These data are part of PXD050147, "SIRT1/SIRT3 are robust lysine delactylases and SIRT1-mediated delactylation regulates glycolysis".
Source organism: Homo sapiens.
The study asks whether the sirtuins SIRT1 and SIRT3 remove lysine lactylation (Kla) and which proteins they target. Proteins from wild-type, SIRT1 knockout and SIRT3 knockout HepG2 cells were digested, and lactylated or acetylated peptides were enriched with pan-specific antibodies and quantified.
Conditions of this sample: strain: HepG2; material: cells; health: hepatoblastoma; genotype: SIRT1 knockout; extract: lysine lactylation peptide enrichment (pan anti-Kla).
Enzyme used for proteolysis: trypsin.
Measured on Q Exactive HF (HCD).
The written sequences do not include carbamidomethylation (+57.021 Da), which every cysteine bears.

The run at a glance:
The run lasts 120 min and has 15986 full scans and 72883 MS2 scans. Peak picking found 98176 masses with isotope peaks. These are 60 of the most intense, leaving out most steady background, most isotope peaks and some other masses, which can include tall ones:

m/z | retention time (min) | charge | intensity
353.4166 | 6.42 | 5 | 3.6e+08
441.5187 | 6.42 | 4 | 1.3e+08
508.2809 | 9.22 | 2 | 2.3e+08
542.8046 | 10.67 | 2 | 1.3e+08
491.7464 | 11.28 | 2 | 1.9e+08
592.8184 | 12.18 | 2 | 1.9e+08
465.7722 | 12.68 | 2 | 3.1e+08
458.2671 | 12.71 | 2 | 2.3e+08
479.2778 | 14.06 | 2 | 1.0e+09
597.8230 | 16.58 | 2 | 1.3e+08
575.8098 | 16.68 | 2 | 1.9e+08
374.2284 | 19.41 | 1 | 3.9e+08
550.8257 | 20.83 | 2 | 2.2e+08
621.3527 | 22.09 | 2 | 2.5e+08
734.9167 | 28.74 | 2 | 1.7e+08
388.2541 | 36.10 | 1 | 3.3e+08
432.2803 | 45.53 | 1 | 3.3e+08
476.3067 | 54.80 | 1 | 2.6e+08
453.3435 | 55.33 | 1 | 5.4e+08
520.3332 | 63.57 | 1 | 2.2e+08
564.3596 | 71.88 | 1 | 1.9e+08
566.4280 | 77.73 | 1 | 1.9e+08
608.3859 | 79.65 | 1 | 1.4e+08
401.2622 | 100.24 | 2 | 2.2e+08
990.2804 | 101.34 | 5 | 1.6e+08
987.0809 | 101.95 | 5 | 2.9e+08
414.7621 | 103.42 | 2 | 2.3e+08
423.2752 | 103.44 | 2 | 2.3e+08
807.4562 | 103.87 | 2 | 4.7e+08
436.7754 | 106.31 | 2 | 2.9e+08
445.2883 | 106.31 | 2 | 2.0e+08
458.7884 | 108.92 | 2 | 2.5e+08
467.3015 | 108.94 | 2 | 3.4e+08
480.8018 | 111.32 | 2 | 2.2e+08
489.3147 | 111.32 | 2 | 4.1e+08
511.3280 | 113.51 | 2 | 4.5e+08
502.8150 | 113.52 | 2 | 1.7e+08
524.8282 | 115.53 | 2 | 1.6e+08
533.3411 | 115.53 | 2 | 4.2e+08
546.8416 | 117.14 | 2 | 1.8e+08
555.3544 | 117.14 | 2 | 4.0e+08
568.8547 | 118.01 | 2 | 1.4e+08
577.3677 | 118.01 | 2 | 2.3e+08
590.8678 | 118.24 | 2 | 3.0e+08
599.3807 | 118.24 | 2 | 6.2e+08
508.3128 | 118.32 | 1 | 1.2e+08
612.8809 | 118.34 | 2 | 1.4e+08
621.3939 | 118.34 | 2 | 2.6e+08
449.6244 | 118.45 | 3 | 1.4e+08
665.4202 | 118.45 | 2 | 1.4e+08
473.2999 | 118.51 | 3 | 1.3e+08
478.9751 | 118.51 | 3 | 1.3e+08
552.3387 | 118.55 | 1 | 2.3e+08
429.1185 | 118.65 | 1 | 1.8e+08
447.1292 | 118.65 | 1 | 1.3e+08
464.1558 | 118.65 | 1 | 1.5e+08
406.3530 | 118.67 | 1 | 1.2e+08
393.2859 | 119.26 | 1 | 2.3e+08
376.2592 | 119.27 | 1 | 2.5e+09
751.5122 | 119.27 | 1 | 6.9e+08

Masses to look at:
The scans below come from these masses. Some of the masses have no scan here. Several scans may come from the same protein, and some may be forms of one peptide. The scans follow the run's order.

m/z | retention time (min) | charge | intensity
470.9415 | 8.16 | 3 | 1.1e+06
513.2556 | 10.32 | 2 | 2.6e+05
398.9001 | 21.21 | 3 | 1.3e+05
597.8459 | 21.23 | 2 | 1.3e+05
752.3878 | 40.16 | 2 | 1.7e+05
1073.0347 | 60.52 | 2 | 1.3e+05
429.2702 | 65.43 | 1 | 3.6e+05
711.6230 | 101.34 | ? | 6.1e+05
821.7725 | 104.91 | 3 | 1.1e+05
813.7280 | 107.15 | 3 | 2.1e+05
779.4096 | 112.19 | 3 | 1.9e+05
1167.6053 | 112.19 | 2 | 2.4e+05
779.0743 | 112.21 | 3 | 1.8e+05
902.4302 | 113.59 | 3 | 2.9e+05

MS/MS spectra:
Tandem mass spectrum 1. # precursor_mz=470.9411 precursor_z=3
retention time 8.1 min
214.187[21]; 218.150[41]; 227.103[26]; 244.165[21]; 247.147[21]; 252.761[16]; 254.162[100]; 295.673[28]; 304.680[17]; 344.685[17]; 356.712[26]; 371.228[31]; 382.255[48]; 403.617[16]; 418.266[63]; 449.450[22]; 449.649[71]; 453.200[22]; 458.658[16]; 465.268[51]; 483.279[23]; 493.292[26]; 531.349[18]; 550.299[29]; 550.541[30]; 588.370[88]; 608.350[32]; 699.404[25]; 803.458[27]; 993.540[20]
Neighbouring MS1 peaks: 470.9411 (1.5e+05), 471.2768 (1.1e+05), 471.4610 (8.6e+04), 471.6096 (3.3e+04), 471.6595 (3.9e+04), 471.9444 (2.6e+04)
Candidate sequences: {"RPKPESQGIK(+72.02)AK": "favoured"}
Source protein: Zinc finger protein 281 (ZNF281, Q9Y2X9), if the peptide is right
Fragment ions:
214.187[21] "n/a"; 218.150[41] "y2"; 227.103[26] "internal PE"; 244.165[21] "n/a"; 247.147[21] "n/a"; 252.761[16] "n/a"; 254.162[100] "b2"; 295.673[28] "b5-H2O++"; 304.680[17] "b5++"; 344.685[17] "n/a"; 356.712[26] "n/a"; 371.228[31] "internal GIK(+72.02)"; 382.255[48] "b3"; 403.617[16] "n/a"; 418.266[63] "y3"; 449.450[22] "n/a"; 449.649[71] "n/a"; 453.200[22] "n/a"; 458.658[16] "n/a"; 465.268[51] "precursor-NH3+++"; 483.279[23] "n/a"; 493.292[26] "n/a"; 531.349[18] "y4"; 550.299[29] "n/a"; 550.541[30] "n/a"; 588.370[88] "y5"; 608.350[32] "b5"; 699.404[25] "y6-NH3"; 803.458[27] "y7"; 993.540[20] "b9"

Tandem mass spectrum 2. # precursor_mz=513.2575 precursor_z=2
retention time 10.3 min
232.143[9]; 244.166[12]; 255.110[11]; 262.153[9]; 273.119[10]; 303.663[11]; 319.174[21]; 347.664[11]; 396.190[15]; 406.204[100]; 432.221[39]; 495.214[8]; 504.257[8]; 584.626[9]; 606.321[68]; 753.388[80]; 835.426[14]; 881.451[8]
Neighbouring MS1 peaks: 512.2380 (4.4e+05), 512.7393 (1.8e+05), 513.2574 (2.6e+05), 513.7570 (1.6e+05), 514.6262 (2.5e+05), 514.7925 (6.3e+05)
Candidate sequences: {"GSQFK(+72.02)SGSR": "probable"}
Source protein: Zinc finger protein 281 (ZNF281, Q9Y2X9)
Fragment ions:
232.143[9] "n/a"; 244.166[12] "n/a"; 255.110[11] "b3-H2O"; 262.153[9] "y2"; 273.119[10] "b3"; 303.663[11] "y5++"; 319.174[21] "y3"; 347.664[11] "n/a"; 396.190[15] "n/a"; 406.204[100] "y4"; 432.221[39] "y7-H2O++"; 495.214[8] "n/a"; 504.257[8] "n/a"; 584.626[9] "n/a"; 606.321[68] "y5"; 753.388[80] "y6"; 835.426[14] "n/a"; 881.451[8] "y7"

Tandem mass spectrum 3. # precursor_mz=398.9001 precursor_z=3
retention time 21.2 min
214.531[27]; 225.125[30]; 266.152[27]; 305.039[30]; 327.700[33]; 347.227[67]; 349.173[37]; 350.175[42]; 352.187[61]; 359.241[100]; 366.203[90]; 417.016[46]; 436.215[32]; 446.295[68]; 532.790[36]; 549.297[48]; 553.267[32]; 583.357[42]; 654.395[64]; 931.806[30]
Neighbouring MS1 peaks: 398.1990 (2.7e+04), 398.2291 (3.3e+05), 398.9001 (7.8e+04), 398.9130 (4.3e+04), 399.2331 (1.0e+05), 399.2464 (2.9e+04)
Candidate sequences: {"LQGEIAHVK(+72.02)K": "uncertain"}
Source protein: Keratin, type II cytoskeletal 2 epidermal (KRT2, P35908) (or a close relative), a common contaminant, if the peptide is right
Fragment ions:
214.531[27] "n/a"; 225.125[30] "b2-NH3"; 266.152[27] "n/a"; 305.039[30] "n/a"; 327.700[33] "y5++"; 347.227[67] "y2"; 349.173[37] "n/a"; 350.175[42] "n/a"; 352.187[61] "n/a"; 359.241[100] "n/a"; 366.203[90] "n/a"; 417.016[46] "n/a"; 436.215[32] "n/a"; 446.295[68] "y3"; 532.790[36] "y9-NH3++"; 549.297[48] "n/a"; 553.267[32] "n/a"; 583.357[42] "y4"; 654.395[64] "y5"; 931.806[30] "n/a"

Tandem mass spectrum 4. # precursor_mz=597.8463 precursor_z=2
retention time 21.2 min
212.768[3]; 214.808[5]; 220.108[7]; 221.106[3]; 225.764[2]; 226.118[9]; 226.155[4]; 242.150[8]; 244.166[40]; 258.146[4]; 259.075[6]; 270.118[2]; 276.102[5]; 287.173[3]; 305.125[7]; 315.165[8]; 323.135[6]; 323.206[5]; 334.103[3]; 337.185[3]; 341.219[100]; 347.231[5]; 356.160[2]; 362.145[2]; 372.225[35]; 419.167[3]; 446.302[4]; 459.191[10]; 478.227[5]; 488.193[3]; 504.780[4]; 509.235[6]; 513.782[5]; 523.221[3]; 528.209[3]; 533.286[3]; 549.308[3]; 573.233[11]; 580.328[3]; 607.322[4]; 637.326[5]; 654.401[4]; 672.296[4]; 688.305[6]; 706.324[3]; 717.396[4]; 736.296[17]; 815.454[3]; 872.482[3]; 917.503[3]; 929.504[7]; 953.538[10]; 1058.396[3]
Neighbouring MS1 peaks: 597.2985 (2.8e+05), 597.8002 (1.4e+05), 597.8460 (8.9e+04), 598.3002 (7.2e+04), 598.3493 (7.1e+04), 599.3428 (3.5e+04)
Candidate sequences: unassigned

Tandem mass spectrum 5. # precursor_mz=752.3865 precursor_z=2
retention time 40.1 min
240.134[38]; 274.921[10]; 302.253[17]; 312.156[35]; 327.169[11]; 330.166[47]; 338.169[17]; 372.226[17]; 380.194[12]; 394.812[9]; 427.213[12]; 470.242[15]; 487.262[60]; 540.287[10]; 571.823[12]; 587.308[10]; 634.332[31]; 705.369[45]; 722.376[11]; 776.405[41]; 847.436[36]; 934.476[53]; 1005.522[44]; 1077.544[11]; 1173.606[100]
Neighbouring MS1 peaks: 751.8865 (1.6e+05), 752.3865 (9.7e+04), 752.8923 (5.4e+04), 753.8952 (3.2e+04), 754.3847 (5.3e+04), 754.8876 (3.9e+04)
Candidate sequences: {"K(+72.02)EPAASAAAFPSQR with an M+1 precursor": "probable"}
Source protein: Zinc finger protein 281 (ZNF281, Q9Y2X9)
Fragment ions:
240.134[38] "internal PAA"; 274.921[10] "n/a"; 302.253[17] "n/a"; 312.156[35] "b2-H2O"; 327.169[11] "internal PAAS"; 330.166[47] "b2"; 338.169[17] "n/a"; 372.226[17] "n/a"; 380.194[12] "y7-NH3++"; 394.812[9] "n/a"; 427.213[12] "b3"; 470.242[15] "y4-NH3"; 487.262[60] "y4"; 540.287[10] "n/a"; 571.823[12] "n/a"; 587.308[10] "y12++"; 634.332[31] "y5"; 705.369[45] "y6"; 722.376[11] "n/a"; 776.405[41] "y7"; 847.436[36] "y8"; 934.476[53] "y9"; 1005.522[44] "y10"; 1077.544[11] "n/a"; 1173.606[100] "y12"

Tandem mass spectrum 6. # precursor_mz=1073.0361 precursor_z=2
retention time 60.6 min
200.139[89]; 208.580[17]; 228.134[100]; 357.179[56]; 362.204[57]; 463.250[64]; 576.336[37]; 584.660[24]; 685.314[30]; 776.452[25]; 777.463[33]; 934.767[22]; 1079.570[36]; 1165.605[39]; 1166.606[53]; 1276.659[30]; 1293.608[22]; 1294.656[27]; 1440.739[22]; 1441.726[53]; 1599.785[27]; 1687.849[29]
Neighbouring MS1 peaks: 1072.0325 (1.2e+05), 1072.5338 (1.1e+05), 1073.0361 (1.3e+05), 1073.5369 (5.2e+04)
Candidate sequences: {"NLETSSAFQSSSQK(+72.02)LTSQK with an M+2 precursor": "outside chance"}
Source protein: Zinc finger protein 281 (ZNF281, Q9Y2X9), if the peptide is right
Fragment ions:
200.139[89] "a2"; 208.580[17] "n/a"; 228.134[100] "b2"; 357.179[56] "b3"; 362.204[57] "y3"; 463.250[64] "y4"; 576.336[37] "y5"; 584.660[24] "n/a"; 685.314[30] "b7-H2O"; 776.452[25] "y6"; 777.463[33] "n/a"; 934.767[22] "n/a"; 1079.570[36] "n/a"; 1165.605[39] "y10"; 1166.606[53] "y10 isotope"; 1276.659[30] "n/a"; 1293.608[22] "n/a"; 1294.656[27] "n/a"; 1440.739[22] "y12"; 1441.726[53] "n/a"; 1599.785[27] "n/a"; 1687.849[29] "n/a"

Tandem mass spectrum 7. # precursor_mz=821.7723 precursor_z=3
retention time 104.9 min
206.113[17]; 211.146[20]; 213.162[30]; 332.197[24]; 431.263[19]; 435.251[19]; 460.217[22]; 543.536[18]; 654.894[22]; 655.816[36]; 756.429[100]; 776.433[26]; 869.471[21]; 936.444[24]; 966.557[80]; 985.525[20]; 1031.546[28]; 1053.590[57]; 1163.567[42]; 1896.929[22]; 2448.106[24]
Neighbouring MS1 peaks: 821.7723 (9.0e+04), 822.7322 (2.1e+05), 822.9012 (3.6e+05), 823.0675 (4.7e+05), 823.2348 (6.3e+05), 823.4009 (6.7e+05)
Candidate sequences: {"K(+72.02)NTDKNYLNFVSPLPDIVGQK with an M+1 precursor": "outside chance", "KNTDK(+72.02)NYLNFVSPLPDIVGQK with an M+1 precursor": "outside chance"}
The site of the modification is ambiguous.
Source protein: Zinc finger protein 281 (ZNF281, Q9Y2X9), if the peptide is right
Fragment ions (top candidate):
206.113[17] "n/a"; 211.146[20] "internal PL"; 213.162[30] "n/a"; 332.197[24] "y3"; 431.263[19] "y4"; 435.251[19] "y8++"; 460.217[22] "b7-NH3++"; 543.536[18] "n/a"; 654.894[22] "n/a"; 655.816[36] "b10++"; 756.429[100] "y7"; 776.433[26] "n/a"; 869.471[21] "n/a"; 936.444[24] "b7"; 966.557[80] "y9"; 985.525[20] "n/a"; 1031.546[28] "n/a"; 1053.590[57] "y10"; 1163.567[42] "b9"; 1896.929[22] "n/a"; 2448.106[24] "n/a"

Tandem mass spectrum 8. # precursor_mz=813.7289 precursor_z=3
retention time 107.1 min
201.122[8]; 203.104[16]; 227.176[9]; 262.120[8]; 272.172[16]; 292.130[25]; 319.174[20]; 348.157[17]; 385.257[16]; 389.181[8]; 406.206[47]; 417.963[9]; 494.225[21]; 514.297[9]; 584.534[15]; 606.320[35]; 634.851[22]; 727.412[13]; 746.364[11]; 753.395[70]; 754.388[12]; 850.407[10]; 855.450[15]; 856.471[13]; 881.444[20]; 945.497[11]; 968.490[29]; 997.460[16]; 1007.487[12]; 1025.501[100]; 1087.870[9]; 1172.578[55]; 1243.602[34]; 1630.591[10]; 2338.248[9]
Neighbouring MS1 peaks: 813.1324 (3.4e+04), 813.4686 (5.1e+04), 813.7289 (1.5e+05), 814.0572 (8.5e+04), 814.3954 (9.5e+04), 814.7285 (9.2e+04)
Compared with scan 2, the neutral mass is about 1413.66 Da heavier. Recurring here: scan 2's y3, y4, y5, y6 and y7.
Candidate sequences: {"TTYQIENFAQAFGSQFK(+72.02)SGSR": "favoured"}
Source protein: Zinc finger protein 281 (ZNF281, Q9Y2X9), if the peptide is right
Fragment ions:
201.122[8] "n/a"; 203.104[16] "b2"; 227.176[9] "n/a"; 262.120[8] "internal NF"; 272.172[16] "n/a"; 292.130[25] "internal YQ"; 319.174[20] "y3"; 348.157[17] "b3-H2O"; 385.257[16] "n/a"; 389.181[8] "y4-NH3"; 406.206[47] "y4"; 417.963[9] "n/a"; 494.225[21] "b4"; 514.297[9] "n/a"; 584.534[15] "n/a"; 606.320[35] "y5"; 634.851[22] "n/a"; 727.412[13] "n/a"; 746.364[11] "y19+++"; 753.395[70] "y6"; 754.388[12] "n/a"; 850.407[10] "b7"; 855.450[15] "n/a"; 856.471[13] "n/a"; 881.444[20] "y7"; 945.497[11] "n/a"; 968.490[29] "y8"; 997.460[16] "b8"; 1007.487[12] "y9-H2O"; 1025.501[100] "y9"; 1087.870[9] "n/a"; 1172.578[55] "y10"; 1243.602[34] "y11"; 1630.591[10] "n/a"; 2338.248[9] "n/a"

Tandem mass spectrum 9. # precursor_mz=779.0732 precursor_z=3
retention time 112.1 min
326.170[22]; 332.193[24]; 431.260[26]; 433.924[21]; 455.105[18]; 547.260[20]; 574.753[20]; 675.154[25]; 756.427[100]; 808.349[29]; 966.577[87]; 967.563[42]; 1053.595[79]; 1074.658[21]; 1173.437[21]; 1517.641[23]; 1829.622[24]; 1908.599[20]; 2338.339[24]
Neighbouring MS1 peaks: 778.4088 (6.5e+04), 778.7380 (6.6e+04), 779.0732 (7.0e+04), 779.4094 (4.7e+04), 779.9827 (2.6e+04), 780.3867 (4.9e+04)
Candidate sequences: {"NTDK(+72.02)NYLNFVSPLPDIVGQK with an M+1 precursor": "uncertain"}
Source protein: Zinc finger protein 281 (ZNF281, Q9Y2X9), if the peptide is right
Fragment ions:
326.170[22] "internal LPD"; 332.193[24] "y3"; 431.260[26] "y4"; 433.924[21] "n/a"; 455.105[18] "n/a"; 547.260[20] "n/a"; 574.753[20] "n/a"; 675.154[25] "n/a"; 756.427[100] "y7"; 808.349[29] "b6"; 966.577[87] "n/a"; 967.563[42] "n/a"; 1053.595[79] "y10"; 1074.658[21] "n/a"; 1173.437[21] "n/a"; 1517.641[23] "n/a"; 1829.622[24] "n/a"; 1908.599[20] "n/a"; 2338.339[24] "n/a"

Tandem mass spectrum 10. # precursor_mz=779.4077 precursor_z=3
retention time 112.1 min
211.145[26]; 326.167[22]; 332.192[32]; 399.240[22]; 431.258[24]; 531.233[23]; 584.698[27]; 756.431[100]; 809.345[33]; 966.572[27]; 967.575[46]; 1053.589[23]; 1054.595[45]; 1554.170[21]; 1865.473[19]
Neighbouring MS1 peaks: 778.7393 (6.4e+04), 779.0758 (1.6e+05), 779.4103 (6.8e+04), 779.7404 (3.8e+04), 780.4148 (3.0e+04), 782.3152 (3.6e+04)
Candidate sequences: {"NTDK(+72.02)NYLNFVSPLPDIVGQK with an M+2 precursor": "uncertain"}
Source protein: Zinc finger protein 281 (ZNF281, Q9Y2X9), if the peptide is right
Fragment ions:
211.145[26] "internal PL"; 326.167[22] "internal LPD"; 332.192[32] "y3"; 399.240[22] "n/a"; 431.258[24] "y4"; 531.233[23] "b4"; 584.698[27] "n/a"; 756.431[100] "y7"; 809.345[33] "n/a"; 966.572[27] "y9"; 967.575[46] "y9 isotope"; 1053.589[23] "y10"; 1054.595[45] "y10 isotope"; 1554.170[21] "n/a"; 1865.473[19] "n/a"

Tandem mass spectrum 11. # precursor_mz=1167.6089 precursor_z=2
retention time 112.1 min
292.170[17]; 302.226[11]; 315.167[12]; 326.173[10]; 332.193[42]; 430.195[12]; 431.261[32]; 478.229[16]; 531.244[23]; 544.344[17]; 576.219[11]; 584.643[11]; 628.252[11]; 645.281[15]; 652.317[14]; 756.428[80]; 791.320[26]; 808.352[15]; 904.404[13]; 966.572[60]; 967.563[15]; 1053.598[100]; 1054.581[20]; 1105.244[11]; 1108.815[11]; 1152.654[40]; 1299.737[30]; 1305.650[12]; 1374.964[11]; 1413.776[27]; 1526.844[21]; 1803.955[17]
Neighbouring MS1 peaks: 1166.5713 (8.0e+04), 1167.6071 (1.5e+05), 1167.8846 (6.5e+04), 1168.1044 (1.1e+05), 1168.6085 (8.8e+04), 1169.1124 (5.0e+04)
Candidate sequences: {"NTDK(+72.02)NYLNFVSPLPDIVGQK": "favoured"}
Source protein: Zinc finger protein 281 (ZNF281, Q9Y2X9), if the peptide is right
Fragment ions:
292.170[17] "n/a"; 302.226[11] "n/a"; 315.167[12] "y3-NH3"; 326.173[10] "internal LPD"; 332.193[42] "y3"; 430.195[12] "internal DK(+72.02)N"; 431.261[32] "y4"; 478.229[16] "internal K(+72.02)NY"; 531.244[23] "b4"; 544.344[17] "y5"; 576.219[11] "n/a"; 584.643[11] "n/a"; 628.252[11] "b5-NH3"; 645.281[15] "b5"; 652.317[14] "n/a"; 756.428[80] "y7"; 791.320[26] "b6-NH3"; 808.352[15] "b6"; 904.404[13] "b7-NH3"; 966.572[60] "y9"; 967.563[15] "n/a"; 1053.598[100] "y10"; 1054.581[20] "n/a"; 1105.244[11] "n/a"; 1108.815[11] "n/a"; 1152.654[40] "y11"; 1299.737[30] "y12"; 1305.650[12] "n/a"; 1374.964[11] "n/a"; 1413.776[27] "y13"; 1526.844[21] "y14"; 1803.955[17] "y16"

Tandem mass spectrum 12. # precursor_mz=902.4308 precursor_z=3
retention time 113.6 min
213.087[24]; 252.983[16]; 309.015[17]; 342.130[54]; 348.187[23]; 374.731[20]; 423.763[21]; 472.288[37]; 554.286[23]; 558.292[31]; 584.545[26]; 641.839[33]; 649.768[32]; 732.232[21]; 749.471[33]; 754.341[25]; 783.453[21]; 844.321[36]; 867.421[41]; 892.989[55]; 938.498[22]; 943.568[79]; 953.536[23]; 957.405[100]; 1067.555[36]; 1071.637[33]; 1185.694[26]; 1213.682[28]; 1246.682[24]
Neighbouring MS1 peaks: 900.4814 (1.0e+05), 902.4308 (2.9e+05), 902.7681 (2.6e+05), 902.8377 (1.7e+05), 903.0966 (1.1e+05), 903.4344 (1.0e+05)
Candidate sequences: {"SCHDK(+72.02)SGIPDEVLQSILDQYSNK": "outside chance"}
Source protein: Zinc finger protein 281 (ZNF281, Q9Y2X9), if the peptide is right
Fragment ions:
213.087[24] "n/a"; 252.983[16] "n/a"; 309.015[17] "n/a"; 342.130[54] "b5-NH3++"; 348.187[23] "y3"; 374.731[20] "n/a"; 423.763[21] "n/a"; 472.288[37] "n/a"; 554.286[23] "n/a"; 558.292[31] "n/a"; 584.545[26] "n/a"; 641.839[33] "n/a"; 649.768[32] "b11++"; 732.232[21] "n/a"; 749.471[33] "n/a"; 754.341[25] "y6"; 783.453[21] "n/a"; 844.321[36] "b7"; 867.421[41] "y7"; 892.989[55] "n/a"; 938.498[22] "n/a"; 943.568[79] "n/a"; 953.536[23] "n/a"; 957.405[100] "b8"; 1067.555[36] "n/a"; 1071.637[33] "n/a"; 1185.694[26] "n/a"; 1213.682[28] "n/a"; 1246.682[24] "n/a"

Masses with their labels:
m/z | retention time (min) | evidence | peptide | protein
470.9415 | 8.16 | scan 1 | RPKPESQGIK(+72.02)AK (uncertain) | ZNF281, if the peptide is right
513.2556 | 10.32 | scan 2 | GSQFK(+72.02)SGSR | ZNF281
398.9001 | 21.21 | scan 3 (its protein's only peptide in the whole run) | LQGEIAHVK(+72.02)K (only a guess) | KRT2 (or a close relative), a contaminant, if the peptide is right (rests on one peptide)
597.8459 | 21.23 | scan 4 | no label | -
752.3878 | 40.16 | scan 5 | K(+72.02)EPAASAAAFPSQR with an M+1 precursor | ZNF281
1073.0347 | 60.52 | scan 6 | NLETSSAFQSSSQK(+72.02)LTSQK with an M+2 precursor (only a guess) | ZNF281, if the peptide is right
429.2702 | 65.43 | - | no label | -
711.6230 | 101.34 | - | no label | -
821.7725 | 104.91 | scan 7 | K(+72.02)NTDKNYLNFVSPLPDIVGQK with an M+1 precursor (only a guess) | ZNF281, if the peptide is right
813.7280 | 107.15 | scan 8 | TTYQIENFAQAFGSQFK(+72.02)SGSR (uncertain) | ZNF281, if the peptide is right
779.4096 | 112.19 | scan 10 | NTDK(+72.02)NYLNFVSPLPDIVGQK with an M+2 precursor (only a guess) | ZNF281, if the peptide is right
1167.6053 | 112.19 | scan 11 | NTDK(+72.02)NYLNFVSPLPDIVGQK (uncertain) | ZNF281, if the peptide is right
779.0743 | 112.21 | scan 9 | NTDK(+72.02)NYLNFVSPLPDIVGQK with an M+1 precursor (only a guess) | ZNF281, if the peptide is right
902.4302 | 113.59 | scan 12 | SCHDK(+72.02)SGIPDEVLQSILDQYSNK (only a guess) | ZNF281, if the peptide is right

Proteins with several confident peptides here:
- Scans 2 and 5: 2 peptides of Zinc finger protein 281 (ZNF281, Q9Y2X9). These scans cover residues 102-115 and 836-844 of its 895 residues. Scans 1, 6, 7, 8, 9, 10, 11 and 12 may belong here too.